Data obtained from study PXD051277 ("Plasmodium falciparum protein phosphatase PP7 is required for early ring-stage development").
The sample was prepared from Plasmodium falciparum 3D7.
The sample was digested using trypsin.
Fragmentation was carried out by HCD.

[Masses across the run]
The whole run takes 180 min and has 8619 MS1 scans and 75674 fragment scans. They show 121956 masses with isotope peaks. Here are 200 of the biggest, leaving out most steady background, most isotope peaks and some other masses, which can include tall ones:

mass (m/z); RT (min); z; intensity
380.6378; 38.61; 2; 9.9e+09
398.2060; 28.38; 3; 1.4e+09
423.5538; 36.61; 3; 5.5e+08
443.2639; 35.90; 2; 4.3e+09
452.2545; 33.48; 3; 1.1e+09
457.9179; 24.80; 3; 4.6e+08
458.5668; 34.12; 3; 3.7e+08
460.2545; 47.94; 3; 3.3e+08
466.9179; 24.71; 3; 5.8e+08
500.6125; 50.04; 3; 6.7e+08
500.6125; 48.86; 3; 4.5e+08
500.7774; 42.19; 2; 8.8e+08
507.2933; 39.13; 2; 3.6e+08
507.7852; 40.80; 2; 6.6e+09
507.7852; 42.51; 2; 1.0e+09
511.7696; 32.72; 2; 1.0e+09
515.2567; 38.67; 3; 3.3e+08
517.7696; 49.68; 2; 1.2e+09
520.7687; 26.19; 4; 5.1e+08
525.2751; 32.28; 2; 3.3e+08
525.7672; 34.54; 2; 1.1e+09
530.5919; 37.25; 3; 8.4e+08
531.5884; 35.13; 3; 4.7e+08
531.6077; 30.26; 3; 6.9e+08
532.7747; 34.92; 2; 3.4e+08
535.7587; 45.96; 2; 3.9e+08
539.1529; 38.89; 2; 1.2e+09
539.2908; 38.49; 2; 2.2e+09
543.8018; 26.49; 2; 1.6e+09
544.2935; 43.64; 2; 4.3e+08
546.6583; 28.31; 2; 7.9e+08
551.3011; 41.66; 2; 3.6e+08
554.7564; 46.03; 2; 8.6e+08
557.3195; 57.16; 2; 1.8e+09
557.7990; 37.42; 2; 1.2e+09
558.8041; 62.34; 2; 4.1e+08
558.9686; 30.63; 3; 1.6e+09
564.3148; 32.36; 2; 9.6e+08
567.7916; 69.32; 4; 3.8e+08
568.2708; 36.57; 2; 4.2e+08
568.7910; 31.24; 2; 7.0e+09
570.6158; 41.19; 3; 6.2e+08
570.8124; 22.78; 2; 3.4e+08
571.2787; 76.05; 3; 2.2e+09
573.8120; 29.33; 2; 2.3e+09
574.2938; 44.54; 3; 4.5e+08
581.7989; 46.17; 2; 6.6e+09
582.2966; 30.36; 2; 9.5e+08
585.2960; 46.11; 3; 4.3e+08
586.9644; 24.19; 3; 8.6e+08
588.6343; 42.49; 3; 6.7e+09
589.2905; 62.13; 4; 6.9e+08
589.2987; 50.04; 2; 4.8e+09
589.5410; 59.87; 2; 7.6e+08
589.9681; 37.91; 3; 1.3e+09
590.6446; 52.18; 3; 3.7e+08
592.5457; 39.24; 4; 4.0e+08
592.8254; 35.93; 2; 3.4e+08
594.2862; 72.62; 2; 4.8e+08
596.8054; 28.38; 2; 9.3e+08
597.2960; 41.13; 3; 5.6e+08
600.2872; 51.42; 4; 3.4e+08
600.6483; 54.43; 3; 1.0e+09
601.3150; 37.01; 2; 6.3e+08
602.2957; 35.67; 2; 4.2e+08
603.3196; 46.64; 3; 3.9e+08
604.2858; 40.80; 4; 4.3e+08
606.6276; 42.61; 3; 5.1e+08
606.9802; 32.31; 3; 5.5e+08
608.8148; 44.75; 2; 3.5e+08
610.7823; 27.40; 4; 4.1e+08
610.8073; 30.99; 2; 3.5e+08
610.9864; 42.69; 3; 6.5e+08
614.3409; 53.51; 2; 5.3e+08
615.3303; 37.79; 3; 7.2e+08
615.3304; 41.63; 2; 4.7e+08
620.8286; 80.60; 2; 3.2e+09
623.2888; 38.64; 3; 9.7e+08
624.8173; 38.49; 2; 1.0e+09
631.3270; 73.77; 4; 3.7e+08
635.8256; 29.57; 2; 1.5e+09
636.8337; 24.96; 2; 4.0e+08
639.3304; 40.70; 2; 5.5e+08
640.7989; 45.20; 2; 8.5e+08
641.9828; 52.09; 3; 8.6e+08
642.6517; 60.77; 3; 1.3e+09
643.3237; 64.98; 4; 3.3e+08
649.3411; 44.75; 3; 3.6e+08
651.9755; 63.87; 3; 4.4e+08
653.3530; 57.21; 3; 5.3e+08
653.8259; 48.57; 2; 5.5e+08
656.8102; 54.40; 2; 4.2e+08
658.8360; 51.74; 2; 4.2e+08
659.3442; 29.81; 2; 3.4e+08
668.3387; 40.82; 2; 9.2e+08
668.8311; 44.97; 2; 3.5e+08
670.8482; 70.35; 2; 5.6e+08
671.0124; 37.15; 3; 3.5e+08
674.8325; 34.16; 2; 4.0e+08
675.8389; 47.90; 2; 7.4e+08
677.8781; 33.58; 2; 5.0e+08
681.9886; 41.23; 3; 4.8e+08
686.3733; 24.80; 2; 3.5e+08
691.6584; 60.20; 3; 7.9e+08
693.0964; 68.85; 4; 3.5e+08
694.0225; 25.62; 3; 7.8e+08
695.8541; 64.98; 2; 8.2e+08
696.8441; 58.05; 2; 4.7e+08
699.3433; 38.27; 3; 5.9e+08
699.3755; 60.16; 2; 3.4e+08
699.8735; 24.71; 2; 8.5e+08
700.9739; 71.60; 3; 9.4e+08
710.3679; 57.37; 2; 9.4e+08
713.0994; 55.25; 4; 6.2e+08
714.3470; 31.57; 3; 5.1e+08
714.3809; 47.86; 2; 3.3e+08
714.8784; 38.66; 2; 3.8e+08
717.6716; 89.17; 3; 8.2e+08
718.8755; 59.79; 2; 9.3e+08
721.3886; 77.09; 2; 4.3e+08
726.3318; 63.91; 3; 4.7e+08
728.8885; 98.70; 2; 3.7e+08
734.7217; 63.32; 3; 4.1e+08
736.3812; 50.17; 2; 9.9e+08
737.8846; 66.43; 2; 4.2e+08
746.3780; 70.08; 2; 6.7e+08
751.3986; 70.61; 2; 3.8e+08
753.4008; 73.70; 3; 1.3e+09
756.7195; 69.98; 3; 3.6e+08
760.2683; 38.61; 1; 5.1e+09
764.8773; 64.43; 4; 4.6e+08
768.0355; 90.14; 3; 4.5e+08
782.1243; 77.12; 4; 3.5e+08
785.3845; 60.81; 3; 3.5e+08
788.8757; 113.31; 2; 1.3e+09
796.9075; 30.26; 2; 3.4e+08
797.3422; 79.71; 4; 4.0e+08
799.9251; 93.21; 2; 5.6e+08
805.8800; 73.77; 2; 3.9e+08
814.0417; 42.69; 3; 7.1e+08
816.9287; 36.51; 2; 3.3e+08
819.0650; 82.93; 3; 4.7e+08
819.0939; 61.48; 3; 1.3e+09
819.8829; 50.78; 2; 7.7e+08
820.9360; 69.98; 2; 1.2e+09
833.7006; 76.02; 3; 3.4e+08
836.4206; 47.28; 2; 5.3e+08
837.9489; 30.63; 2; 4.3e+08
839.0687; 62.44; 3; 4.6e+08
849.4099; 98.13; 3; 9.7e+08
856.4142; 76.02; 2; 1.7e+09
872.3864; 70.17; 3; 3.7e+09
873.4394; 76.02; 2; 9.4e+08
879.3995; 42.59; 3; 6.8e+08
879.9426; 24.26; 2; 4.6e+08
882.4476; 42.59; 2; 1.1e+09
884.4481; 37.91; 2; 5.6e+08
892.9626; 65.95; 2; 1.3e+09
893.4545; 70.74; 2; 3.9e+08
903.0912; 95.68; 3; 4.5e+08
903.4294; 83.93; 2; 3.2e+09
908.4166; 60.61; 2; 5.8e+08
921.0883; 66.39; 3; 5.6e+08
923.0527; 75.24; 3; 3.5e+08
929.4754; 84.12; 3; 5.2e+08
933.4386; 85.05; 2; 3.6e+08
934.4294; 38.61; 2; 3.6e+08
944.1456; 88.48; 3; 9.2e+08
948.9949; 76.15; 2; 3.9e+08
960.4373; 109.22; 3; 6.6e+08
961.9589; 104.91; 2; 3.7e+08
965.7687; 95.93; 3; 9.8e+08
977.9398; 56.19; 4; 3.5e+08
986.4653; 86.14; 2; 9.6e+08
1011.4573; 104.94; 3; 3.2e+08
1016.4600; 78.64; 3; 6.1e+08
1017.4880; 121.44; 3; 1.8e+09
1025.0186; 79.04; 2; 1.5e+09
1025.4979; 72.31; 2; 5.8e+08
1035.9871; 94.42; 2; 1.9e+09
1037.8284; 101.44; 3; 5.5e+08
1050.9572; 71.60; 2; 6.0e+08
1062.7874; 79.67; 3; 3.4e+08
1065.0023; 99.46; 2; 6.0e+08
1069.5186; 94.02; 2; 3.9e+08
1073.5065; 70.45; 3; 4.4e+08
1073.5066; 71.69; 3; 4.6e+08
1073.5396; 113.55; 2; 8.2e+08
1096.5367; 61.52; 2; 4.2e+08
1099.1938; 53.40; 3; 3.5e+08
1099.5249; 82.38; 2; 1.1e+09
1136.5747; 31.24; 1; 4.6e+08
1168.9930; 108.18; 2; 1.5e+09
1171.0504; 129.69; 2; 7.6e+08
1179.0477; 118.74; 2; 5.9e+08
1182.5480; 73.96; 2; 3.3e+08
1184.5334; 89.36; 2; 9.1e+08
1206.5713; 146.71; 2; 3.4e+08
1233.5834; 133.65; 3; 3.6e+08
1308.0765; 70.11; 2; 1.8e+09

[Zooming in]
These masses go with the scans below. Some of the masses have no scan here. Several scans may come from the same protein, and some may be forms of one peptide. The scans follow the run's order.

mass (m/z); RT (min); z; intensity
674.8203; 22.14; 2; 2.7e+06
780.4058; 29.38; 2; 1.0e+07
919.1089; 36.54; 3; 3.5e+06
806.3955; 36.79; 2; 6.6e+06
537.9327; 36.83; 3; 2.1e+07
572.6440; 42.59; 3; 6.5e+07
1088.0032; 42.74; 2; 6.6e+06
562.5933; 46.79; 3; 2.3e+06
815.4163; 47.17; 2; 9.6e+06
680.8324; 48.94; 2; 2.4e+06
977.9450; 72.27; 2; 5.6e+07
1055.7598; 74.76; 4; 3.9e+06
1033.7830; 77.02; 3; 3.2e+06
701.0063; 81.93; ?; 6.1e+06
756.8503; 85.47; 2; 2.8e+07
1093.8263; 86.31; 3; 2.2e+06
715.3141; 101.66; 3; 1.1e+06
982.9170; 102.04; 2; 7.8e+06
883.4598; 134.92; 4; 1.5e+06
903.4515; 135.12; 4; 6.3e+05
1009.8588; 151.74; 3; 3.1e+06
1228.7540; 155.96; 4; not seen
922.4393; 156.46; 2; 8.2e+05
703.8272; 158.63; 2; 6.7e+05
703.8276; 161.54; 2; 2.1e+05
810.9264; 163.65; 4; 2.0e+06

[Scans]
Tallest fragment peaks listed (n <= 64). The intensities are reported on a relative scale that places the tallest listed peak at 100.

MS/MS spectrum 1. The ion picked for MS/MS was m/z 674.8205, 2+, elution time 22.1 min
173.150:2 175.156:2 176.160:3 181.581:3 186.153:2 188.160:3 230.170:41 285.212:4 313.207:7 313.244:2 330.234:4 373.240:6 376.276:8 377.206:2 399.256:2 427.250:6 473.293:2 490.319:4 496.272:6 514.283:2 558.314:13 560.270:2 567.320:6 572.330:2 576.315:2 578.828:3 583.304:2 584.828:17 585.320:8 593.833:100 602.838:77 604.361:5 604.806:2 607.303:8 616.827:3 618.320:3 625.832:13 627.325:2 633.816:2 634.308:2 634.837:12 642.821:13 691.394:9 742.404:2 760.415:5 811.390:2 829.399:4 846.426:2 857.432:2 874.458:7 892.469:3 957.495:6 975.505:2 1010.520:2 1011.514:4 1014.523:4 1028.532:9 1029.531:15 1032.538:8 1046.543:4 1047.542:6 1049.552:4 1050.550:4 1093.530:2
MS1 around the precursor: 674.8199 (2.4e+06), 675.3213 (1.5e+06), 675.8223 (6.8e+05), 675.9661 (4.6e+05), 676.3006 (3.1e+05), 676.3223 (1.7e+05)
Leading candidate: [TMT6plex]-M[Oxidation]NS[Phospho]SNNK[TMT6plex]
Estimated probability: 0.90
Assigned peaks:
230.170 → cleaved tag
642.821 → parent-CH4SO²⁺
625.832 → parent-H3PO4²⁺
691.394 → y4
376.276 → y1
874.458 → y6-H3PO4
427.250 → b2-CH4SO
604.361 → y3
760.415 → y5-H3PO4
490.319 → y2
377.206 → b1
560.270 → b3-H3PO4
473.293 → y2-NH3

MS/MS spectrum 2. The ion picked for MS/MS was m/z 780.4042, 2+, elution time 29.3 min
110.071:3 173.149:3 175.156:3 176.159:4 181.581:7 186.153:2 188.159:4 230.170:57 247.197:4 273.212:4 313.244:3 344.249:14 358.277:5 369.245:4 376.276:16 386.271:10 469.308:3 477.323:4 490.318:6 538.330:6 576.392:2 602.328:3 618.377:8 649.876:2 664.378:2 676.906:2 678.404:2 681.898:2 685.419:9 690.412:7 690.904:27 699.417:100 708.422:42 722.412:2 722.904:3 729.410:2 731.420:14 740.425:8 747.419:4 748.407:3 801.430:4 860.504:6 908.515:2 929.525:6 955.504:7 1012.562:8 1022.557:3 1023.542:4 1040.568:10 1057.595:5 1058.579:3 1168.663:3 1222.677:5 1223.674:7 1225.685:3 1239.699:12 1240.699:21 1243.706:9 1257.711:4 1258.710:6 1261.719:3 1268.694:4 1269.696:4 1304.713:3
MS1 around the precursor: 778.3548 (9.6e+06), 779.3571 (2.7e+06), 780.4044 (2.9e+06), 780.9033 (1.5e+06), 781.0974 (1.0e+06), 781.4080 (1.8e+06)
Leading candidate: [TMT6plex]-RM[Oxidation]S[Phospho]LEQNK[TMT6plex]
Estimated probability: 0.90
Assigned peaks:
230.170 → cleaved tag
376.276 → y1
731.420 → parent-H3PO4²⁺
386.271 → b1
618.377 → y3
490.318 → y2
860.504 → y5
929.525 → y6-H3PO4
358.277 → a1
747.419 → y4
469.308 → b2-CH4SO
602.328 → b3-H3PO4
748.407 → parent-CH4SO²⁺
729.410 → y4-H2O

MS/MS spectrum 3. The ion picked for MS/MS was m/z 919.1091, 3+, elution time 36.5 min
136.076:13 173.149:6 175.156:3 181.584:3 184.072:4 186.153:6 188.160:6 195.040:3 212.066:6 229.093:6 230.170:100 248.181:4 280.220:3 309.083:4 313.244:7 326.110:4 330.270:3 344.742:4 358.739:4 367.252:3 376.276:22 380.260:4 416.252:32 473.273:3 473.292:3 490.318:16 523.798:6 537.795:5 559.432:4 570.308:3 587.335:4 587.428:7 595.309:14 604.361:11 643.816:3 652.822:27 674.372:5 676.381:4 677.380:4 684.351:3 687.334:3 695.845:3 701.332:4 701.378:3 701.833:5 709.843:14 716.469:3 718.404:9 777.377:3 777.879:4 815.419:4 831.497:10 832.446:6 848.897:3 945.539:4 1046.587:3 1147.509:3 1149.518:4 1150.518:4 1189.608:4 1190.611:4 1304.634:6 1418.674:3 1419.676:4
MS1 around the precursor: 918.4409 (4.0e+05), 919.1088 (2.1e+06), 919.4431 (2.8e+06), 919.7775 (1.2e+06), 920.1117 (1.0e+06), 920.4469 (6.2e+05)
Leading candidate: [TMT6plex]-K[TMT6plex]EDNEDDNYNNNNNNNK[TMT6plex]
Estimated probability: 0.99
Assigned peaks:
230.170 → cleaved tag
416.252 → b3²⁺
652.822 → b7²⁺
376.276 → y1
490.318 → y2
709.843 → b8²⁺
595.309 → b6²⁺
136.076 → imm Y
604.361 → y3
831.497 → b3
718.404 → y4
587.428 → b1
1304.634 → b7
229.093 → int(NN)
832.446 → y5
537.795 → b5²⁺
701.833 → b8-NH3²⁺+i
358.739 → b2²⁺
1190.611 → b6+i
1189.608 → b6
701.332 → b8-NH3²⁺
1419.676 → b8+i
587.335 → y3-NH3
559.432 → a1
815.419 → y5-NH3
945.539 → b4
716.469 → b2
473.273 → b4²⁺
473.292 → y2-NH3
1418.674 → b8
701.378 → y4-NH3
643.816 → b7-H2O²⁺

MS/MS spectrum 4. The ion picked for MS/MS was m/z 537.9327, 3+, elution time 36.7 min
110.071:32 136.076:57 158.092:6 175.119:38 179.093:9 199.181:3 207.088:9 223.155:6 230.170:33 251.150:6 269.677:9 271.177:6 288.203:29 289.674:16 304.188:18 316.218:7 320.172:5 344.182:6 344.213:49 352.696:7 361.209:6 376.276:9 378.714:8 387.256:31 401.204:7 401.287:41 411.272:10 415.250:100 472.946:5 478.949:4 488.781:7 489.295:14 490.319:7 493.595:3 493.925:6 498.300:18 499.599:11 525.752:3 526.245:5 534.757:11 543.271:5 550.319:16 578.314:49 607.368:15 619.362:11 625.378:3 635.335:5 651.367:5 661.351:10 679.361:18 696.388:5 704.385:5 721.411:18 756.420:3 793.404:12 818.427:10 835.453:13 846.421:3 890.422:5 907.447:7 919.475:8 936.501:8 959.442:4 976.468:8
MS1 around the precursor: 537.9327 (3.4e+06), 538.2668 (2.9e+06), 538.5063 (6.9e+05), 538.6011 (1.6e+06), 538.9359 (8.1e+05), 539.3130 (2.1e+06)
Leading candidate: [TMT6plex]-NAYTNNS[Phospho]HIIR
Estimated probability: 0.99
Assigned peaks:
415.250 → b2
136.076 → imm Y
578.314 → b3
344.213 → b1
401.287 → y3
175.119 → y1
230.170 → cleaved tag
110.071 → imm H
387.256 → a2
288.203 → y2
721.411 → y6-H3PO4
679.361 → b4
304.188 → y5-H3PO4²⁺
550.319 → a3
607.368 → y5-H3PO4
835.453 → y7-H3PO4
793.404 → b5
661.351 → b4-H2O
269.677 → y4²⁺
936.501 → y8-H3PO4
976.468 → b7-H3PO4
316.218 → a1
907.447 → b6
158.092 → y1-NH3
271.177 → y2-NH3
251.150 → int(HI)
361.209 → y6-H3PO4²⁺
223.155 → int(HI-CO)
651.367 → a4
890.422 → b6-NH3

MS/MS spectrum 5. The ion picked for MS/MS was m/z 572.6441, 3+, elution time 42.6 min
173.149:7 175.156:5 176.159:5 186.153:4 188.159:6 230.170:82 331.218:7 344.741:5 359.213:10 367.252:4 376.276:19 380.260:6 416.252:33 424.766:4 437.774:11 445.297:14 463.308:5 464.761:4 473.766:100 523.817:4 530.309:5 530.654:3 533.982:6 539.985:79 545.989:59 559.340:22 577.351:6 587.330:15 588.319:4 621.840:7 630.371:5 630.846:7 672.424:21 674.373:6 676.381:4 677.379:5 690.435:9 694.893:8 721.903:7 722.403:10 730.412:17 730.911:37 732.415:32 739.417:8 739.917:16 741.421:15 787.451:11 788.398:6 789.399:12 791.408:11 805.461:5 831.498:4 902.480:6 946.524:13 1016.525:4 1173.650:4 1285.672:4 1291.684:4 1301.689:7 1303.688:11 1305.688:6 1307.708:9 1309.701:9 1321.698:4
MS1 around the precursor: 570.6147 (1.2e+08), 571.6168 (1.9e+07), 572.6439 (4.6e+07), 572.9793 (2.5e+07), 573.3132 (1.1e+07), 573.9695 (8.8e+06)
Leading candidate: [TMT6plex]-EK[TMT6plex]DDINS[Phospho]K[TMT6plex]
Estimated probability: 0.99
Assigned peaks:
473.766 → b4²⁺
230.170 → cleaved tag
539.985 → parent-H3PO4³⁺
416.252 → b3²⁺
559.340 → y3-H3PO4
672.424 → y4-H3PO4
376.276 → y1
587.330 → b6²⁺
445.297 → y2-H3PO4
946.524 → b4
787.451 → y5-H3PO4
359.213 → b1
331.218 → a1
621.840 → b7-H3PO4²⁺
902.480 → y6-H3PO4
630.371 → y7-H3PO4²⁺
530.309 → b5²⁺
831.498 → b3
588.319 → int(K[TMT6plex]DD)
1173.650 → b6
464.761 → b4-H2O²⁺

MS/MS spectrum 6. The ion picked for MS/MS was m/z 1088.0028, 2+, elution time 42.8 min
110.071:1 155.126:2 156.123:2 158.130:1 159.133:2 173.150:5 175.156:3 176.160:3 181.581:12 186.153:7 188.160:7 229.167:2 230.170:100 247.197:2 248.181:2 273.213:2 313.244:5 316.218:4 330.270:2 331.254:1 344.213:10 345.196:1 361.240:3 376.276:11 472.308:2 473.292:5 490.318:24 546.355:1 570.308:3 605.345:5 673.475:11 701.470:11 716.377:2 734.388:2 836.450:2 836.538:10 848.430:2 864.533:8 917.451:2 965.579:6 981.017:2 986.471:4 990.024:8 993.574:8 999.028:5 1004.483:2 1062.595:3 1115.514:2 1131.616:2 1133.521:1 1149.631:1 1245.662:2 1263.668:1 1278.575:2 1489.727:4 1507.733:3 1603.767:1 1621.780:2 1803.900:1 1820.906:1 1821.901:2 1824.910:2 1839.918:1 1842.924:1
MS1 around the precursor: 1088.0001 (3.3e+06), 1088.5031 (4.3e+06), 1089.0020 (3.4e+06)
Leading candidate: [TMT6plex]-NK[TMT6plex]YES[Phospho]S[Phospho]NEDNK[TMT6plex]
Estimated probability: 0.98
Assigned peaks:
230.170 → cleaved tag
490.318 → y2
376.276 → y1
673.475 → a2
701.470 → b2
344.213 → b1
836.538 → a3
993.574 → b4
864.533 → b3
965.579 → a4
473.292 → y2-NH3
605.345 → y3
316.218 → a1
1062.595 → b5-H3PO4
472.308 → y2-H2O
917.451 → y6-H3PO4
734.388 → y4
716.377 → y4-H2O
848.430 → y5

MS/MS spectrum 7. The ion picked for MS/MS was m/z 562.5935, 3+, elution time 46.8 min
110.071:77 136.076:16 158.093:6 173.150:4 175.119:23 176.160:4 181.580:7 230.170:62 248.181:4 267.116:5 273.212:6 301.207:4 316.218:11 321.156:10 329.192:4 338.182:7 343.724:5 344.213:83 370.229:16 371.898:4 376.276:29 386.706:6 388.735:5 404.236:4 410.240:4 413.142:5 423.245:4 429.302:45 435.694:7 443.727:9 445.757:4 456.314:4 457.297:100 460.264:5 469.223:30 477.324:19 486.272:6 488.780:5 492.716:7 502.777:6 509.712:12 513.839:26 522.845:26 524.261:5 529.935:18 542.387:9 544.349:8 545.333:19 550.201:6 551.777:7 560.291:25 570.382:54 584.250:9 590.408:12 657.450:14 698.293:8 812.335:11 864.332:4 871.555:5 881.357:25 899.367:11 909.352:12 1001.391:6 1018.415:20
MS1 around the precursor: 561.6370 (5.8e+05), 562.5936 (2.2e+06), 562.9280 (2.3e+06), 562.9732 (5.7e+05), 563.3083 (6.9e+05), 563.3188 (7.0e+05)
Leading candidate: [TMT6plex]-NIIHS[Phospho]NNDMYR
Estimated probability: 0.99
Assigned peaks:
457.297 → b2
344.213 → b1
110.071 → imm H
230.170 → cleaved tag
570.382 → b3
429.302 → a2
469.223 → y3
881.357 → y7-H3PO4
560.291 → b8-H3PO4²⁺
175.119 → y1
1018.415 → y8-H3PO4
529.935 → parent-H3PO4³⁺
136.076 → imm Y
509.712 → y8-H3PO4²⁺
812.335 → y6
316.218 → a1
321.156 → y2-NH3
584.250 → y4
542.387 → a3
698.293 → y5
338.182 → y2
502.777 → b7-H3PO4²⁺
158.093 → y1-NH3
388.735 → b5-H3PO4²⁺
445.757 → b6-H3PO4²⁺

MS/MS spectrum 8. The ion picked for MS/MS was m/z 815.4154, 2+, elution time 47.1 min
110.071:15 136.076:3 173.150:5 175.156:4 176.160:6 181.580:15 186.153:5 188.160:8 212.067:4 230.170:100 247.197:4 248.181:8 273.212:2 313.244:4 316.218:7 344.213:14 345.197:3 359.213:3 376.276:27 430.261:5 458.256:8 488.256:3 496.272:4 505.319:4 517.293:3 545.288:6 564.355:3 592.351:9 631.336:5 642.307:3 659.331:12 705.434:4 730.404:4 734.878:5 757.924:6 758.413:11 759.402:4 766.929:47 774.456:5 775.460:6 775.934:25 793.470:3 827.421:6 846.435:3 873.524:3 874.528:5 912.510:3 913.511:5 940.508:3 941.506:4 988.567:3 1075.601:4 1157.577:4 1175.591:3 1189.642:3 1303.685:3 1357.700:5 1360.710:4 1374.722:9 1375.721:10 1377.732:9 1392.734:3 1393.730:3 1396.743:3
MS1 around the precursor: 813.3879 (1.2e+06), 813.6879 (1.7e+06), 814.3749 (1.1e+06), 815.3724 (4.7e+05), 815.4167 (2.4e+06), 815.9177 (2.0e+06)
Leading candidate: [TMT6plex]-NNSNVS[Phospho]ISEK[TMT6plex]
Estimated probability: 0.99
Assigned peaks:
230.170 → cleaved tag
376.276 → y1
344.213 → b1
659.331 → b4
592.351 → y3
458.256 → b2
316.218 → a1
545.288 → b3
827.421 → b6-H3PO4
774.456 → y5-H3PO4
430.261 → a2
631.336 → a4
505.319 → y2
705.434 → y4
940.508 → b7-H3PO4
873.524 → y6-H3PO4
517.293 → a3
642.307 → b4-NH3

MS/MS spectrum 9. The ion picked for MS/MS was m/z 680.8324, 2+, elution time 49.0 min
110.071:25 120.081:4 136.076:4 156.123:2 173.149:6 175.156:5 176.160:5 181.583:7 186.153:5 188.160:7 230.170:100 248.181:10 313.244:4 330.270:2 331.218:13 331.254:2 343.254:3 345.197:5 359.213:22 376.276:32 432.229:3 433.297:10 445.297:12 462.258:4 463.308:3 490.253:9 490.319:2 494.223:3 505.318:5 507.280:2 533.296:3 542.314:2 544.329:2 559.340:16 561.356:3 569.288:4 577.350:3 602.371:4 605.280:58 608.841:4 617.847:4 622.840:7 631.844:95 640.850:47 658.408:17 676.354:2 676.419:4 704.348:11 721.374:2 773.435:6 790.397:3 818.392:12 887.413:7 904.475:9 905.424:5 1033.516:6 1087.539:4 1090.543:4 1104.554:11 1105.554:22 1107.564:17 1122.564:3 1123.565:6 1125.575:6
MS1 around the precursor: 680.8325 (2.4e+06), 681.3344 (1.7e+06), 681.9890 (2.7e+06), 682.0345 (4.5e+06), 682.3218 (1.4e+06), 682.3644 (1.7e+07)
Leading candidate: [TMT6plex]-EMDVNS[Phospho]K[TMT6plex]
Estimated probability: 0.99
Assigned peaks:
230.170 → cleaved tag
631.844 → parent-H3PO4²⁺
605.280 → b3
376.276 → y1
359.213 → b1
658.408 → y4-H3PO4
559.340 → y3-H3PO4
331.218 → a1
445.297 → y2-H3PO4
818.392 → b5
704.348 → b4
490.253 → b2
904.475 → y6-H3PO4
887.413 → b6-H3PO4
773.435 → y5-H3PO4
462.258 → a2
790.397 → a5
676.354 → a4

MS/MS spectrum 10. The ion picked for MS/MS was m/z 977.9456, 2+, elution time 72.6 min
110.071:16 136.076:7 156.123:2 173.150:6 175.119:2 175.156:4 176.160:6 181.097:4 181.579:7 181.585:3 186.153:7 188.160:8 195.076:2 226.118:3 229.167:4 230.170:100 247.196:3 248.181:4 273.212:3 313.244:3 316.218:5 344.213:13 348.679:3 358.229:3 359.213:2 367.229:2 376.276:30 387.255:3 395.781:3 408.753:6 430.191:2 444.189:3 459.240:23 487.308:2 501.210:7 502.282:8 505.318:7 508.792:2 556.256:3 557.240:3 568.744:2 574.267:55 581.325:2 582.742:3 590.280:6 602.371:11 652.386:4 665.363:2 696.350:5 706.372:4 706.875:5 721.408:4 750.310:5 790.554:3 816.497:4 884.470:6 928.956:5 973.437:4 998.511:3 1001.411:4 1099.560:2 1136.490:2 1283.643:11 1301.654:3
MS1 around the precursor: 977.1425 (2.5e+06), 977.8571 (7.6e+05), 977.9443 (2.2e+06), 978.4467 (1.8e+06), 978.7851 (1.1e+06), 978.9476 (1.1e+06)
Leading candidate: [TMT6plex]-NDDPSTNYS[Phospho]FEK[TMT6plex]
Estimated probability: 0.99
Assigned peaks:
230.170 → cleaved tag
574.267 → b3
376.276 → y1
459.240 → b2
344.213 → b1
1283.643 → y9-H3PO4
136.076 → imm Y
505.318 → y2
884.470 → y5-H3PO4
928.956 → parent-H3PO4²⁺
316.218 → a1
973.437 → b7
721.408 → y4-H3PO4
652.386 → y3
557.240 → b3-NH3
556.256 → b3-H2O
998.511 → y6-H3PO4
487.308 → y2-H2O
1099.560 → y7-H3PO4

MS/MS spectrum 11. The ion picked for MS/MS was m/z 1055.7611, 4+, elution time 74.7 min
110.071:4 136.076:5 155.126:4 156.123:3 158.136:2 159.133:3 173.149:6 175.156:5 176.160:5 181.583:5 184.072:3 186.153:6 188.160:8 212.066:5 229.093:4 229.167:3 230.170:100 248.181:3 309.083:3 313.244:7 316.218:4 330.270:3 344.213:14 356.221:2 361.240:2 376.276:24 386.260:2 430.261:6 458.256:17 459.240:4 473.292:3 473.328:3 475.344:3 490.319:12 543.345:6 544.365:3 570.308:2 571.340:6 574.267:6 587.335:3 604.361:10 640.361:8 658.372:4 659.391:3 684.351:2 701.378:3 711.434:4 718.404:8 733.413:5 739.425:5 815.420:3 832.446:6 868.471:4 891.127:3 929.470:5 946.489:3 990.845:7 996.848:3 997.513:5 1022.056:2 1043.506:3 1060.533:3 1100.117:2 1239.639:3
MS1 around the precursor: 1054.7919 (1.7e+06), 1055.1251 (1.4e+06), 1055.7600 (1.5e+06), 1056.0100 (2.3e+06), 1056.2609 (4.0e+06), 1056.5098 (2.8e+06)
Against scan 3, the neutral mass is about 1464.71 Da heavier. Shared peaks include scan 3's y1, y2, y3, y4 and y5.
Leading candidate: [TMT6plex]-NNIS[Phospho]VEEIEK[TMT6plex]K[TMT6plex]EDNEDDNYNNNNNNNK[TMT6plex]
Estimated probability: 0.99
Assigned peaks:
230.170 → cleaved tag
376.276 → y1
458.256 → b2
344.213 → b1
490.319 → y2
604.361 → y3
640.361 → b4-H3PO4
718.404 → y4
832.446 → y5
543.345 → a3
430.261 → a2
571.340 → b3
136.076 → imm Y
929.470 → y6-NH3
739.425 → b5-H3PO4
997.513 → b7-H3PO4
316.218 → a1
868.471 → b6-H3PO4
229.093 → int(NN)
815.420 → y5-NH3
946.489 → y6
587.335 → y3-NH3
473.292 → y2-NH3
701.378 → y4-NH3
1239.639 → b9-H3PO4
1060.533 → y7
1043.506 → y7-NH3

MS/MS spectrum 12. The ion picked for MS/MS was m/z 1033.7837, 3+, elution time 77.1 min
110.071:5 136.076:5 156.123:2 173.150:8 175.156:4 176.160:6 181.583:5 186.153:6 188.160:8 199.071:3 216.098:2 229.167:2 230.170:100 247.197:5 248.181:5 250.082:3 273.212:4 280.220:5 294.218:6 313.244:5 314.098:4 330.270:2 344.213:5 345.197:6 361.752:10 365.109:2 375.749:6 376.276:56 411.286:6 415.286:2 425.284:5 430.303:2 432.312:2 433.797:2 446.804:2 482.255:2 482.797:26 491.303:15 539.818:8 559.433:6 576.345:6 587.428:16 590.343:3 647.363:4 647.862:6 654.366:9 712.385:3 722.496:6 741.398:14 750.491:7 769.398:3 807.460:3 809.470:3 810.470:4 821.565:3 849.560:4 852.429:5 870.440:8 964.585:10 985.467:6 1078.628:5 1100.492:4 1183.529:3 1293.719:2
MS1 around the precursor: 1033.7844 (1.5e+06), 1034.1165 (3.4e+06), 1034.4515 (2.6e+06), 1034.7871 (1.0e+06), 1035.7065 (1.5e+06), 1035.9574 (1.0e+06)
Leading candidate: [TMT6plex]-K[TMT6plex]YVDNTNEDS[Phospho]NT[Phospho]DDESYDK[TMT6plex]
Estimated probability: 0.99
Assigned peaks:
230.170 → cleaved tag
376.276 → y1
482.797 → b4²⁺
587.428 → b1
491.303 → y2
741.398 → y4
964.585 → b4
654.366 → y3
539.818 → b5²⁺
870.440 → y5
750.491 → b2
985.467 → y6
375.749 → b2²⁺
294.218 → b1²⁺
559.433 → a1
647.862 → b7²⁺+i
722.496 → a2
852.429 → y5-H2O
1078.628 → b5
425.284 → b3²⁺
136.076 → imm Y
647.363 → b7²⁺
849.560 → b3
1100.492 → y7
590.343 → b6²⁺
1183.529 → y8-H3PO4
821.565 → a3
769.398 → b9²⁺
216.098 → int(NT)
1293.719 → b7

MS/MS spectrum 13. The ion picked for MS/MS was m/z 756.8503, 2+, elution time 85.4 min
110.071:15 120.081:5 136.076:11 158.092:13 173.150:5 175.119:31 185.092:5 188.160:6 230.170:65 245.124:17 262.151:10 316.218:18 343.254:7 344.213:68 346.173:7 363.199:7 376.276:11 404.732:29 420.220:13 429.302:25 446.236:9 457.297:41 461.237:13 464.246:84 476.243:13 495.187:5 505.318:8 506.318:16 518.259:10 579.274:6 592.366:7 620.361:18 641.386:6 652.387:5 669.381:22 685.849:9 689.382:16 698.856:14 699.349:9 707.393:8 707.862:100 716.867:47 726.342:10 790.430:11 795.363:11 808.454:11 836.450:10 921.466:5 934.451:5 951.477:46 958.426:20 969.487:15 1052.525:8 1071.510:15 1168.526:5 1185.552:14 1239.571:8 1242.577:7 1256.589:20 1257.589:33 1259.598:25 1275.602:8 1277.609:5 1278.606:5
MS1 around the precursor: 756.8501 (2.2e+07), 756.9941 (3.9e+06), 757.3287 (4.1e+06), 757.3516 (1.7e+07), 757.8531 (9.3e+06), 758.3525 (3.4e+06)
Leading candidate: [TMT6plex]-NLYS[Phospho]FDTTSR
Estimated probability: 0.99
Assigned peaks:
707.862 → parent-H3PO4²⁺
464.246 → y4
344.213 → b1
230.170 → cleaved tag
951.477 → b6-H3PO4
457.297 → b2
175.119 → y1
429.302 → a2
958.426 → y8-H3PO4
316.218 → a1
620.361 → b3
245.124 → y2-NH3
689.382 → b4-H3PO4
1071.510 → y9-H3PO4
158.092 → y1-NH3
136.076 → imm Y
795.363 → y7-H3PO4
726.342 → y6
262.151 → y2
836.450 → b5-H3PO4
446.236 → y4-H2O
1052.525 → b7-H3PO4
363.199 → y3
592.366 → a3
346.173 → y3-NH3
579.274 → y5
120.081 → imm F

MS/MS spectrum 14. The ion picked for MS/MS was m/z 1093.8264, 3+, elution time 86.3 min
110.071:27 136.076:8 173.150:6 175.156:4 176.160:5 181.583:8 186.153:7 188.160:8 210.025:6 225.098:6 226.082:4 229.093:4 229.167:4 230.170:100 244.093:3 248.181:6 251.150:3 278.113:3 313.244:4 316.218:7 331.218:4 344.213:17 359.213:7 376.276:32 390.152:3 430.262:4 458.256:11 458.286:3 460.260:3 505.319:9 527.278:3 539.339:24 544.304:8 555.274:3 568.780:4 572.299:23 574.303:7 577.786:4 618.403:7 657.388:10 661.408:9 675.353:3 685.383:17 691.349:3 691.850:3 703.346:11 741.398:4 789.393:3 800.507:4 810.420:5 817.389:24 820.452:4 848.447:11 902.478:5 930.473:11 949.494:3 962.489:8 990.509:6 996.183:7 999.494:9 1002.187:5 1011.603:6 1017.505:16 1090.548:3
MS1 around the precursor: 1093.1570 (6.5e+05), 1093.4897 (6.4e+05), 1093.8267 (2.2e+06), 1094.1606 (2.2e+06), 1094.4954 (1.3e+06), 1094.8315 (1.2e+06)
Leading candidate: [TMT6plex]-NNNLYNQNS[Phospho]IIS[Phospho]SHNIRS[Phospho]SDYK[TMT6plex]
Estimated probability: 0.30
Could also be: [TMT6plex]-NNNLYNQNS[Phospho]IISS[Phospho]HNIRS[Phospho]SDYK[TMT6plex] (confidence 0.25); [TMT6plex]-NNNLYNQNSIIS[Phospho]S[Phospho]HNIRS[Phospho]SDYK[TMT6plex] (confidence 0.20); something unlisted (confidence 0.25)
Assigned peaks for the leading candidate:
230.170 → cleaved tag
376.276 → y1
110.071 → imm H
539.339 → y2
572.299 → b3
685.383 → b4
344.213 → b1
848.447 → b5
458.256 → b2
657.388 → a4
544.304 → a3
962.489 → b6
136.076 → imm Y
316.218 → a1
810.420 → y5-H3PO4
430.262 → a2
741.398 → y4
820.452 → a5
1090.548 → b7
555.274 → b3-NH3

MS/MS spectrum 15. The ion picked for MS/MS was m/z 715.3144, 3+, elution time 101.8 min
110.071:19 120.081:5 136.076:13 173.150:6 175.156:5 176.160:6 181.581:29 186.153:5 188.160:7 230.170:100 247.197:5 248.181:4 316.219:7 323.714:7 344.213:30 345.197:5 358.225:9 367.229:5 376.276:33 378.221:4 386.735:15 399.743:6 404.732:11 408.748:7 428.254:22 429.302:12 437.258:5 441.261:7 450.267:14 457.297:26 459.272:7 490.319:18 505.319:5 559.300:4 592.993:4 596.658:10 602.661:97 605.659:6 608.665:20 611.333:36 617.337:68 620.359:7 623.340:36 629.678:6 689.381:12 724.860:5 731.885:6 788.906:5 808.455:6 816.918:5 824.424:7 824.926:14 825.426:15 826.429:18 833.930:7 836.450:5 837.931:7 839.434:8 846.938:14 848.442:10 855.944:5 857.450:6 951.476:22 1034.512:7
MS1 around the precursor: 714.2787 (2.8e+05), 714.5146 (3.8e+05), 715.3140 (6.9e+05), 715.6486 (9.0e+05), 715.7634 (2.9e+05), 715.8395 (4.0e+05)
Compared with scan 13, this peptide measures about 631.24 Da heavier. The peaks in common include scan 13's b1, b2 and b3.
Leading candidate: [TMT6plex]-NLYS[Phospho]FDT[Phospho]TS[Phospho]RNK[TMT6plex]
Estimated probability: 0.65
Could also be: [TMT6plex]-NLYS[Phospho]FDT[Phospho]T[Phospho]SRNK[TMT6plex] (confidence 0.25); [TMT6plex]-NLYS[Phospho]FDTT[Phospho]S[Phospho]RNK[TMT6plex] (confidence 0.10)
Assigned peaks for the leading candidate:
230.170 → cleaved tag
376.276 → y1
344.213 → b1
457.297 → b2
951.476 → b6-H3PO4
490.319 → y2
136.076 → imm Y
429.302 → a2
689.381 → b4-H3PO4
358.225 → y4-H3PO4²⁺
620.359 → b3
323.714 → y3²⁺
316.219 → a1
408.748 → y5-H3PO4²⁺
836.450 → b5-H3PO4
120.081 → imm F

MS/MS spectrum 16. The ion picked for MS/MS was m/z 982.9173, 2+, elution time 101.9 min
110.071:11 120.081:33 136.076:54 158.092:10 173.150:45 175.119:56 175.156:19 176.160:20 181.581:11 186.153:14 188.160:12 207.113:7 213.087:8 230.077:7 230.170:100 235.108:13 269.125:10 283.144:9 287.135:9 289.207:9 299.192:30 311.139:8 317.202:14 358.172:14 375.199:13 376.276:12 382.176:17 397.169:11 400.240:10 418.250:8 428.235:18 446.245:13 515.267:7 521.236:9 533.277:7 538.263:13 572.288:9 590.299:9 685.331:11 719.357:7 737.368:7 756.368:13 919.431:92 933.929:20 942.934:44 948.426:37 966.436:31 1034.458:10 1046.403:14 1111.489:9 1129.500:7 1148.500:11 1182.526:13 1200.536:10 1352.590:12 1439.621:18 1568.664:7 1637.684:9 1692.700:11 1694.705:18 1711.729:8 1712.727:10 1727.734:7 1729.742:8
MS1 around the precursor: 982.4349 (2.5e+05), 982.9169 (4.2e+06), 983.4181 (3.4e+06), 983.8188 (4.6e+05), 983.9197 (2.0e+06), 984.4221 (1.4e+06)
Leading candidate: [TMT6plex]-S[Phospho]ESGFNDYAFYAER
Estimated probability: 0.95
Could also be: [TMT6plex]-SES[Phospho]GFNDYAFYAER (confidence 0.05)
Assigned peaks for the leading candidate:
230.170 → cleaved tag
919.431 → y7
175.119 → y1
136.076 → imm Y
948.426 → b7-H3PO4
120.081 → imm F
933.929 → parent-H3PO4²⁺
428.235 → b2-H3PO4
1439.621 → y12
382.176 → int(YAF)
1046.403 → b7
358.172 → y3-NH3
538.263 → y4
235.108 → int(YA)
756.368 → y6
1182.526 → b9-H3PO4
375.199 → y3
1352.590 → y11
685.331 → y5
397.169 → b1
1148.500 → y9
158.092 → y1-NH3
1034.458 → y8
521.236 → y4-NH3
1111.489 → b8-H3PO4
283.144 → int(FY-CO)
572.288 → b4-H3PO4
287.135 → y2-NH3
311.139 → int(FY)
1568.664 → y13
230.077 → int(ND)
515.267 → b3-H3PO4
719.357 → b5-H3PO4
207.113 → int(YA-CO)

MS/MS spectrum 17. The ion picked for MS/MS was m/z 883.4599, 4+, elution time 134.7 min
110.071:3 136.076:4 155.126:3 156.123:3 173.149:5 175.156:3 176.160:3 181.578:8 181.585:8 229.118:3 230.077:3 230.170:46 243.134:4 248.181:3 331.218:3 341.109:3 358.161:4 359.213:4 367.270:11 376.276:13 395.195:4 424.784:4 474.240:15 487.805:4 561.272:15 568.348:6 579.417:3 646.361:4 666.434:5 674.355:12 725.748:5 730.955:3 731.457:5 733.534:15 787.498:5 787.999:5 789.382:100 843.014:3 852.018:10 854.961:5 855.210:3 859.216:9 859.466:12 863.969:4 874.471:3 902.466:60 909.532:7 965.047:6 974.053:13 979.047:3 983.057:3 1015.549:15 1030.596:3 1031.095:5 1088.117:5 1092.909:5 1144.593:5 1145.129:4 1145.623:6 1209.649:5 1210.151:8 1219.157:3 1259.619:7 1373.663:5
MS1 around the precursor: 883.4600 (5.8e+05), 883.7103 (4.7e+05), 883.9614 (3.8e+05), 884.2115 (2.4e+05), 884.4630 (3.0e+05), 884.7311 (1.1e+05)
Leading candidate: [TMT6plex]-EDSLDLIEDNIEDEIEK[TMT6plex]GS[Phospho]DK[TMT6plex]K[TMT6plex]
Estimated probability: 0.99
Assigned peaks:
789.382 → b5
902.466 → b6
230.170 → cleaved tag
561.272 → b3
474.240 → b2
733.534 → y2
1015.549 → b7
376.276 → y1
974.053 → y11-H3PO4²⁺
674.355 → b4
367.270 → y2²⁺
852.018 → y9-H3PO4²⁺
1210.151 → y15-H3PO4²⁺+i
1259.619 → b9
909.532 → y10-H3PO4²⁺
1145.623 → y14-H3PO4²⁺+i
1144.593 → b8
1373.663 → b10
787.999 → y8-H3PO4²⁺+i
1031.095 → y12-H3PO4²⁺+i
787.498 → y8-H3PO4²⁺
731.457 → y7-H3PO4²⁺+i
1209.649 → y15-H3PO4²⁺
666.434 → y6-H3PO4²⁺
359.213 → b1
243.134 → int(IE)
358.161 → int(IED)
1145.129 → y14-H3PO4²⁺
646.361 → a4
424.784 → y3²⁺
487.805 → y5-H3PO4²⁺
331.218 → a1
1030.596 → y12-H3PO4²⁺
230.077 → int(DN)
730.955 → y7-H3PO4²⁺
874.471 → a6
229.118 → int(LD)

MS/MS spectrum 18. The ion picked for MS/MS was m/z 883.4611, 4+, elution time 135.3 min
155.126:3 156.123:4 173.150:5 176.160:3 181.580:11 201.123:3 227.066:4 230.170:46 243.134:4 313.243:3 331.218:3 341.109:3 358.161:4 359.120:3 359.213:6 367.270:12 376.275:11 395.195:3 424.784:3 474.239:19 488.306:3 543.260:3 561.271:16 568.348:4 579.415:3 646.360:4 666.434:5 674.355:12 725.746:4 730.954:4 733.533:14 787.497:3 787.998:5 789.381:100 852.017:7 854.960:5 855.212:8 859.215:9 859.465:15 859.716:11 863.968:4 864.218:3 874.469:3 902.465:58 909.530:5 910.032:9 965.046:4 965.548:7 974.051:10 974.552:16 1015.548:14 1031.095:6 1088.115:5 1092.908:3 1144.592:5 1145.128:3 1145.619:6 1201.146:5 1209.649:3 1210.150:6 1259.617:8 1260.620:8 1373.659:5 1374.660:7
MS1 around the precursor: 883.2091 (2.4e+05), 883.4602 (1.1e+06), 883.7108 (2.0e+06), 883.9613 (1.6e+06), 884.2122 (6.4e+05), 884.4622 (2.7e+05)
Same precursor as scan 17. The peaks in common include that scan's b7, b8, b9, b10, y1, y2, y2²⁺ and y3²⁺.
Leading candidate: [TMT6plex]-EDSLDLIEDNIEDEIEK[TMT6plex]GS[Phospho]DK[TMT6plex]K[TMT6plex]
Estimated probability: 0.99
Assigned peaks:
789.381 → b5
902.465 → b6
230.170 → cleaved tag
474.239 → b2
561.271 → b3
974.552 → y11-H3PO4²⁺+i
733.533 → y2
1015.548 → b7
367.270 → y2²⁺
674.355 → b4
376.275 → y1
974.051 → y11-H3PO4²⁺
910.032 → y10-H3PO4²⁺+i
1260.620 → b9+i
1259.617 → b9
852.017 → y9-H3PO4²⁺
1374.660 → b10+i
359.213 → b1
1210.150 → y15-H3PO4²⁺+i
666.434 → y6-H3PO4²⁺
1144.592 → b8
909.530 → y10-H3PO4²⁺
787.998 → y8-H3PO4²⁺+i
1373.659 → b10
646.360 → a4
730.954 → y7-H3PO4²⁺
243.134 → int(IE)
358.161 → int(IED)
787.497 → y8-H3PO4²⁺
341.109 → int(EDN-H2O)
874.469 → a6
331.218 → a1
1209.649 → y15-H3PO4²⁺
424.784 → y3²⁺
1145.128 → y14-H3PO4²⁺
201.123 → int(SL)
359.120 → int(EDN)
543.260 → b3-H2O

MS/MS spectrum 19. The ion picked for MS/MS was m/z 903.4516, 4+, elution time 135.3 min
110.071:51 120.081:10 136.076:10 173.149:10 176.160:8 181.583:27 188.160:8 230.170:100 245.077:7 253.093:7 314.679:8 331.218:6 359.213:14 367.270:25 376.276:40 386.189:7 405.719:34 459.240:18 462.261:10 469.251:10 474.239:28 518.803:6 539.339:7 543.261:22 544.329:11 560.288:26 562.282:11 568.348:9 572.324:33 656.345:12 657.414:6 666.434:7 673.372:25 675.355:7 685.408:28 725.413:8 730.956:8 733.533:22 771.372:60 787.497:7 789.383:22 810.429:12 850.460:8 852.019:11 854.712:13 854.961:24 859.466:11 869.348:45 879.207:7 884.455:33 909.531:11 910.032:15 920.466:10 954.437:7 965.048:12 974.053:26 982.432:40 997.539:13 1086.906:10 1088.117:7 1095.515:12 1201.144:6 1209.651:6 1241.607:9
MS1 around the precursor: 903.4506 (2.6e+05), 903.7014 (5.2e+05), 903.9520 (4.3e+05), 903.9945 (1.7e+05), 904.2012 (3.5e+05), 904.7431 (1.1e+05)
Relative to scan 18, this peptide measures about 79.96 Da heavier. Recurring here: that scan's b1, b2, y1, y2 and y2²⁺. Moved by the same mass: scan 18's b5 to 869.348, b6 to 982.432, b7 to 1095.515.
Leading candidate: [TMT6plex]-EDS[Phospho]LDLIEDNIEDEIEK[TMT6plex]GS[Phospho]DK[TMT6plex]K[TMT6plex]
Estimated probability: 0.99
Assigned peaks:
230.170 → cleaved tag
771.372 → b5-H3PO4
869.348 → b5
982.432 → b6
376.276 → y1
884.455 → b6-H3PO4
474.239 → b2
974.053 → y11-H3PO4²⁺
367.270 → y2²⁺
543.261 → b3-H3PO4
733.533 → y2
910.032 → y10-H3PO4²⁺+i
359.213 → b1
997.539 → b7-H3PO4
1095.515 → b7
656.345 → b4-H3PO4
909.531 → y10-H3PO4²⁺
544.329 → int(EK[TMT6plex]G)
852.019 → y9-H3PO4²⁺
1241.607 → b9-H3PO4
730.956 → y7-H3PO4²⁺
245.077 → int(ED)
666.434 → y6-H3PO4²⁺
787.497 → y8-H3PO4²⁺
954.437 → a6
331.218 → a1
657.414 → int(IEK[TMT6plex]G)
1209.651 → y15-H3PO4²⁺

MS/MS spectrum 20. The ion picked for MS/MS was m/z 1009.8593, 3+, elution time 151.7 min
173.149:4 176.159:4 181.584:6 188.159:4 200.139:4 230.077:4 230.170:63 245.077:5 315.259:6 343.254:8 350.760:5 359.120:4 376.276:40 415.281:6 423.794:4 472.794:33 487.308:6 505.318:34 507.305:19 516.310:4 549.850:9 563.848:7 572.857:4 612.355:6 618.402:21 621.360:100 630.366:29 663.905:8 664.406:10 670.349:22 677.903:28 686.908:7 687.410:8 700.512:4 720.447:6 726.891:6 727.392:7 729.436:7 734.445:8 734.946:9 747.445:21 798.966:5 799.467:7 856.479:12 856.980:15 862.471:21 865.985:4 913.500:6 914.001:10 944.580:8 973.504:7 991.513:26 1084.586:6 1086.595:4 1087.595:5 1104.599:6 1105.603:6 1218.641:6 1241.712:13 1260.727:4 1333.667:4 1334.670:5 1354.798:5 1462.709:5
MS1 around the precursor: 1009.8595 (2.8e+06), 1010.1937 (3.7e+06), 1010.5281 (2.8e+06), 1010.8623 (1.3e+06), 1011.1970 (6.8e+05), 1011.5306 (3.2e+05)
Leading candidate: [TMT6plex]-LK[TMT6plex]EDS[Phospho]LDLIEDNIEDEIEK[TMT6plex]
Estimated probability: 0.99
Assigned peaks:
621.360 → b7-H3PO4²⁺
230.170 → cleaved tag
376.276 → y1
505.318 → y2
472.794 → b4²⁺
677.903 → b8-H3PO4²⁺
991.513 → y6
670.349 → b7²⁺
862.471 → y5
747.445 → y4
618.402 → y3
507.305 → b5-H3PO4²⁺
856.980 → b11-H3PO4²⁺+i
1241.712 → b7-H3PO4
856.479 → b11-H3PO4²⁺
914.001 → b12-H3PO4²⁺+i
734.946 → b9-H3PO4²⁺+i
944.580 → b4
734.445 → b9-H3PO4²⁺
343.254 → b1
799.467 → b10-H3PO4²⁺+i
563.848 → b6-H3PO4²⁺
973.504 → y6-H2O
729.436 → y4-H2O
727.392 → b8²⁺+i
1105.603 → y7+i
1104.599 → y7
487.308 → y2-H2O
913.500 → b12-H3PO4²⁺
415.281 → b3²⁺
1218.641 → y8
315.259 → a1
726.891 → b8²⁺
245.077 → int(ED)
1462.709 → y10
1354.798 → b8-H3PO4
1087.595 → y7-H2O+i
350.760 → b2²⁺
798.966 → b10-H3PO4²⁺
1334.670 → y9+i
1086.595 → y7-H2O
1333.667 → y9
230.077 → int(DN)
359.120 → int(EDN)
700.512 → b2

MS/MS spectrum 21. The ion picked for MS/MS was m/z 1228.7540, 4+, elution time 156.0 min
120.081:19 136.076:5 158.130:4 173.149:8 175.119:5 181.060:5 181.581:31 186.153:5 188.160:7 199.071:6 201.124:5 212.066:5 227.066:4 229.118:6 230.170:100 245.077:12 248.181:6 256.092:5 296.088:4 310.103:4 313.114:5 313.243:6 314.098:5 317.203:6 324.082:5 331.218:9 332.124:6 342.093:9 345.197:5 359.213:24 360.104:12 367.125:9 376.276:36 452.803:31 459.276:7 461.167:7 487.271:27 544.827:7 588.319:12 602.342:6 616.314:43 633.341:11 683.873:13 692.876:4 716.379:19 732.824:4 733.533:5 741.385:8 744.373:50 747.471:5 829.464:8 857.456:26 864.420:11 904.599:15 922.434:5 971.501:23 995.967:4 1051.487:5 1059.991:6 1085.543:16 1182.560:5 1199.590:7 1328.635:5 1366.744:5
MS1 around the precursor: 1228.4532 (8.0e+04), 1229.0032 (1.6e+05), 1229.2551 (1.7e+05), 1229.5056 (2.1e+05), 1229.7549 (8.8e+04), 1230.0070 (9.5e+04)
Leading candidate: [TMT6plex]-EQEQLNNNES[Phospho]EGIDEDLFS[Phospho]DEFDMDDYDS[Phospho]DGNK[TMT6plex]K[TMT6plex]
Estimated probability: 0.99
Assigned peaks:
230.170 → cleaved tag
744.373 → b4
616.314 → b3
376.276 → y1
452.803 → y4²⁺
487.271 → b2
857.456 → b5
359.213 → b1
971.501 → b6
716.379 → a4
120.081 → imm F
1085.543 → b7
904.599 → y4
683.873 → y8-H3PO4²⁺
588.319 → a3
360.104 → int(DED)
245.077 → int(DE)
864.420 → y11-H3PO4²⁺
331.218 → a1
342.093 → int(DED-H2O)
829.464 → a5
741.385 → y9-H3PO4²⁺
1199.590 → b8
459.276 → a2
544.827 → y6-H3PO4²⁺
602.342 → y7-H3PO4²⁺
229.118 → int(ID)
1059.991 → y14-H3PO4²⁺
733.533 → y2
136.076 → imm Y
201.124 → int(ID-CO)
1182.560 → b8-NH3
1366.744 → y8-H3PO4
1328.635 → b9
227.066 → int(DE-H2O)

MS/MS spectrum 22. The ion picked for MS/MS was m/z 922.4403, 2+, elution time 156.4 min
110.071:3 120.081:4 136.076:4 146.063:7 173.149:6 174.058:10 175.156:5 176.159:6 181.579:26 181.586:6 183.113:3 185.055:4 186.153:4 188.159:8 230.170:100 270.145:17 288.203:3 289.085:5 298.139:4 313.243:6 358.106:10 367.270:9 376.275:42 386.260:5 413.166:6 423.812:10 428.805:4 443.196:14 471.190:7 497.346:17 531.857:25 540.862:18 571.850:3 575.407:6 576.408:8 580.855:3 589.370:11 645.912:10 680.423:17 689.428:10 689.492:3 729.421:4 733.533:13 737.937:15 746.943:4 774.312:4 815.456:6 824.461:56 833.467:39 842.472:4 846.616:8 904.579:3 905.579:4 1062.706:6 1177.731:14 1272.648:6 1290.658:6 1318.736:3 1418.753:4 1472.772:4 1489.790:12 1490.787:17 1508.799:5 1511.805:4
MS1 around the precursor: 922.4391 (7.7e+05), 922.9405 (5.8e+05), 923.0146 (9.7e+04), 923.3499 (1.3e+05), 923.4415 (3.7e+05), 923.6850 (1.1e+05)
Leading candidate: [Acetyl]-MDS[Phospho]LDS[Phospho]FIK[TMT6plex]K[TMT6plex]
Estimated probability: 0.99
Assigned peaks:
230.170 → cleaved tag
376.275 → y1
531.857 → y5-H3PO4²⁺
1177.731 → y6-H3PO4
733.533 → y2
589.370 → y6-H3PO4²⁺
174.058 → b1
358.106 → b3-H3PO4
645.912 → y7-H3PO4²⁺
846.616 → y3
471.190 → b4-H3PO4
146.063 → a1
1062.706 → y5-H3PO4
289.085 → b2
120.081 → imm F

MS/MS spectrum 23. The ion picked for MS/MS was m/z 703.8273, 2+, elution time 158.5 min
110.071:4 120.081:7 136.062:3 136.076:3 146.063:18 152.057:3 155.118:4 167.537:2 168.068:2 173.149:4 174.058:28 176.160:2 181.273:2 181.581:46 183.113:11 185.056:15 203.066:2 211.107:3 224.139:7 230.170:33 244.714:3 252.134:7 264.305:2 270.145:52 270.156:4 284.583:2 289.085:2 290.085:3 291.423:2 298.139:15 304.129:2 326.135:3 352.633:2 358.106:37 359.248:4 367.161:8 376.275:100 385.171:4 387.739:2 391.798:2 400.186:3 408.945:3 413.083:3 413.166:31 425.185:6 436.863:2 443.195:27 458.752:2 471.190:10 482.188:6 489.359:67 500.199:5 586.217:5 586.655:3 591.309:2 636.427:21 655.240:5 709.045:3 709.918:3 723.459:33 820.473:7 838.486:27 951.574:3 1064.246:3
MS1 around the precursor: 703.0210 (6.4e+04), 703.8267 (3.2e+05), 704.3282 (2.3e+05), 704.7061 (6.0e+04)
Compared with scan 22, the neutral mass is about 437.23 Da lighter. Recurring here: scan 22's b1, b2 and y1.
Leading candidate: [Acetyl]-MDS[Phospho]LDSFIK[TMT6plex]
Estimated probability: 0.99
Assigned peaks:
376.275 → y1
489.359 → y2
358.106 → b3-H3PO4
230.170 → cleaved tag
723.459 → y4
174.058 → b1
838.486 → y5
636.427 → y3
146.063 → a1
185.056 → int(DS-H2O)
471.190 → b4-H3PO4
120.081 → imm F
820.473 → y5-H2O
586.217 → b5-H3PO4
359.248 → y1-NH3
951.574 → y6
289.085 → b2
203.066 → int(DS)

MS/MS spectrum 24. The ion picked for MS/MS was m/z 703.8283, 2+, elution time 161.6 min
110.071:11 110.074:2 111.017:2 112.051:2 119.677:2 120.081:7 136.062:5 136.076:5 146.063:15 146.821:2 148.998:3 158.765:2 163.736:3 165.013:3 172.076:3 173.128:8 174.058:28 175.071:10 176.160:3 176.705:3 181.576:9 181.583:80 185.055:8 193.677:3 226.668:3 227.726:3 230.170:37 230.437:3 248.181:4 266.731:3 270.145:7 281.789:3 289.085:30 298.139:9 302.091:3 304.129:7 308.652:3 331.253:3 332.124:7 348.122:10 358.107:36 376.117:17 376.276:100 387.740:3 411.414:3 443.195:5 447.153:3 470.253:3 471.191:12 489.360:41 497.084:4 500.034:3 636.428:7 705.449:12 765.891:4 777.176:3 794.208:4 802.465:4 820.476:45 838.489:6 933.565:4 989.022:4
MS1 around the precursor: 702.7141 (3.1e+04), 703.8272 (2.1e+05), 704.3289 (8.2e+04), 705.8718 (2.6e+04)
Same precursor as scan 23, but 3 min later. A modification may sit on another residue here, which would move the fragments between the two sites. Shared peaks include scan 23's b1, b2, y1, y2 and y3.
Leading candidate: [Acetyl]-MDSLDS[Phospho]FIK[TMT6plex]
Estimated probability: 0.99
Assigned peaks:
376.276 → y1
820.476 → y5-H3PO4
489.360 → y2
230.170 → cleaved tag
358.107 → b3-H2O
289.085 → b2
174.058 → b1
376.117 → b3
146.063 → a1
705.449 → y4-H3PO4
471.191 → b4-H2O
348.122 → a3
636.428 → y3
120.081 → imm F
933.565 → y6-H3PO4

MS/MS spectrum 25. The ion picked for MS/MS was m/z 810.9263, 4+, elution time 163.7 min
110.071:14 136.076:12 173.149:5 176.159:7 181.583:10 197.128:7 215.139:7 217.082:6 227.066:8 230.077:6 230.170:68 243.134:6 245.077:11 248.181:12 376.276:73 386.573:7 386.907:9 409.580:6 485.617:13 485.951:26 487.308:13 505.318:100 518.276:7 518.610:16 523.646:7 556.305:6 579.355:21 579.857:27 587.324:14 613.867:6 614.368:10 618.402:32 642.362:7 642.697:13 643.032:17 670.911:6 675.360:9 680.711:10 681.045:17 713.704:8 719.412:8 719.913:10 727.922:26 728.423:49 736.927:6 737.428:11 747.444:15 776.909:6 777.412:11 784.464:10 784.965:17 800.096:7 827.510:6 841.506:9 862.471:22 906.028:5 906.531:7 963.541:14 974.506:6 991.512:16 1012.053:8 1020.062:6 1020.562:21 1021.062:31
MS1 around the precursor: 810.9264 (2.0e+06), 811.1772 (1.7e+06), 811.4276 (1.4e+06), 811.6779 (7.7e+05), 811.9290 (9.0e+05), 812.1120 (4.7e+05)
Relative to scan 20, this peptide measures about 213.12 Da heavier. Recurring here: scan 20's y1, y2, y3, y4, y5 and y6. Moved by the same mass, divided by the ion's charge: that scan's b4²⁺ to 579.355 (b6²⁺ here), b7²⁺ to 776.909 (b9²⁺ here).
Leading candidate: [TMT6plex]-GRLK[TMT6plex]EDS[Phospho]LDLIEDNIEDEIEK[TMT6plex]
Estimated probability: 0.99
Assigned peaks:
505.318 → y2
376.276 → y1
230.170 → cleaved tag
618.402 → y3
579.857 → b6²⁺+i
727.922 → b9-H3PO4²⁺
862.471 → y5
579.355 → b6²⁺
784.965 → b10-H3PO4²⁺+i
991.512 → y6
747.444 → y4
487.308 → y2-H2O
784.464 → b10-H3PO4²⁺
386.907 → b6³⁺+i
518.276 → b9³⁺
386.573 → b6³⁺
613.867 → b7-H3PO4²⁺
1020.062 → b14-H3PO4²⁺
776.909 → b9²⁺

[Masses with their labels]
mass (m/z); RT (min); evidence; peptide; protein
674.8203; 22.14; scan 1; [TMT6plex]-M[Oxidation]NS[Phospho]SNNK[TMT6plex]; Uncharacterized protein (A0A143ZZM5)
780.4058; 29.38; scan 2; [TMT6plex]-RM[Oxidation]S[Phospho]LEQNK[TMT6plex]; Uncharacterized protein (A0A143ZZM5)
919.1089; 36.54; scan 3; [TMT6plex]-K[TMT6plex]EDNEDDNYNNNNNNNK[TMT6plex]; Uncharacterized protein (A0A143ZZM5)
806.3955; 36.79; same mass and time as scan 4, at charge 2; [TMT6plex]-NAYTNNS[Phospho]HIIR; Uncharacterized protein (A0A143ZZM5)
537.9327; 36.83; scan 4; [TMT6plex]-NAYTNNS[Phospho]HIIR; Uncharacterized protein (A0A143ZZM5)
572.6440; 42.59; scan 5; [TMT6plex]-EK[TMT6plex]DDINS[Phospho]K[TMT6plex]; Uncharacterized protein (A0A143ZZM5)
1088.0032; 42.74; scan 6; [TMT6plex]-NK[TMT6plex]YES[Phospho]S[Phospho]NEDNK[TMT6plex]; Uncharacterized protein (A0A143ZZM5)
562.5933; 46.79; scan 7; [TMT6plex]-NIIHS[Phospho]NNDMYR; Uncharacterized protein (A0A143ZZM5)
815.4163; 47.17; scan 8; [TMT6plex]-NNSNVS[Phospho]ISEK[TMT6plex]; Pre-mRNA-splicing factor 18 (Q8I2S9)
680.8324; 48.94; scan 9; [TMT6plex]-EMDVNS[Phospho]K[TMT6plex]; Uncharacterized protein (A0A143ZZM5)
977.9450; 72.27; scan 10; [TMT6plex]-NDDPSTNYS[Phospho]FEK[TMT6plex]; Uncharacterized protein (A0A143ZZM5)
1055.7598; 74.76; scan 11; [TMT6plex]-NNIS[Phospho]VEEIEK[TMT6plex]K[TMT6plex]EDNEDDNYNNNNNNNK[TMT6plex]; Uncharacterized protein (A0A143ZZM5)
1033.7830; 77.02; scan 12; [TMT6plex]-K[TMT6plex]YVDNTNEDS[Phospho]NT[Phospho]DDESYDK[TMT6plex]; Uncharacterized protein (A0A143ZZM5)
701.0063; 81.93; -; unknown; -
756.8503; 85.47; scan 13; [TMT6plex]-NLYS[Phospho]FDTTSR; Uncharacterized protein (A0A143ZZM5)
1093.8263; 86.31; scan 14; [TMT6plex]-NNNLYNQNS[Phospho]IIS[Phospho]SHNIRS[Phospho]SDYK[TMT6plex] (only a guess); Uncharacterized protein (A0A143ZZM5), if the peptide is right
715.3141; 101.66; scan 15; [TMT6plex]-NLYS[Phospho]FDT[Phospho]TS[Phospho]RNK[TMT6plex] (site uncertain); Uncharacterized protein (A0A143ZZM5)
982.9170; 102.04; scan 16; [TMT6plex]-S[Phospho]ESGFNDYAFYAER (site uncertain); Uncharacterized protein (A0A143ZZM5)
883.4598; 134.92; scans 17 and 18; [TMT6plex]-EDSLDLIEDNIEDEIEK[TMT6plex]GS[Phospho]DK[TMT6plex]K[TMT6plex]; Pre-mRNA-splicing factor 18 (Q8I2S9)
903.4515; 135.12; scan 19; [TMT6plex]-EDS[Phospho]LDLIEDNIEDEIEK[TMT6plex]GS[Phospho]DK[TMT6plex]K[TMT6plex]; Pre-mRNA-splicing factor 18 (Q8I2S9)
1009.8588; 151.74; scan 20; [TMT6plex]-LK[TMT6plex]EDS[Phospho]LDLIEDNIEDEIEK[TMT6plex]; Pre-mRNA-splicing factor 18 (Q8I2S9)
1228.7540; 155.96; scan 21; [TMT6plex]-EQEQLNNNES[Phospho]EGIDEDLFS[Phospho]DEFDMDDYDS[Phospho]DGNK[TMT6plex]K[TMT6plex]; Uncharacterized protein (A0A143ZZM5)
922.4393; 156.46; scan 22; [Acetyl]-MDS[Phospho]LDS[Phospho]FIK[TMT6plex]K[TMT6plex]; Pre-mRNA-splicing factor 18 (Q8I2S9)
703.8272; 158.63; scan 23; [Acetyl]-MDS[Phospho]LDSFIK[TMT6plex]; Pre-mRNA-splicing factor 18 (Q8I2S9)
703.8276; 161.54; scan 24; [Acetyl]-MDSLDS[Phospho]FIK[TMT6plex]; Pre-mRNA-splicing factor 18 (Q8I2S9)
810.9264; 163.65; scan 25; [TMT6plex]-GRLK[TMT6plex]EDS[Phospho]LDLIEDNIEDEIEK[TMT6plex]; Pre-mRNA-splicing factor 18 (Q8I2S9)

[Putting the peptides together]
- Scans 1, 2, 3, 4, 5, 6, 7, 9, 10, 11, 12, 13, 15, 16 and 21: 15 peptides of Uncharacterized protein (PF3D7_1206300, A0A143ZZM5). These scans cover residues 386-419, 485-503, 1182-1189, 1307-1314, 1474-1480, 1564-1577, 1681-1687, 2145-2171, 2232-2242, 2447-2457, 2653-2664, 2718-2728 and 2738-2749 of its 2760 residues. Scan 14 may belong here too.
- Scans 8, 17, 18, 19, 20, 22, 23, 24 and 25: 6 peptides of Pre-mRNA-splicing factor 18 (PF3D7_0922700, Q8I2S9). These scans cover residues 1-10, 140-165 and 168-177 of its 343 residues.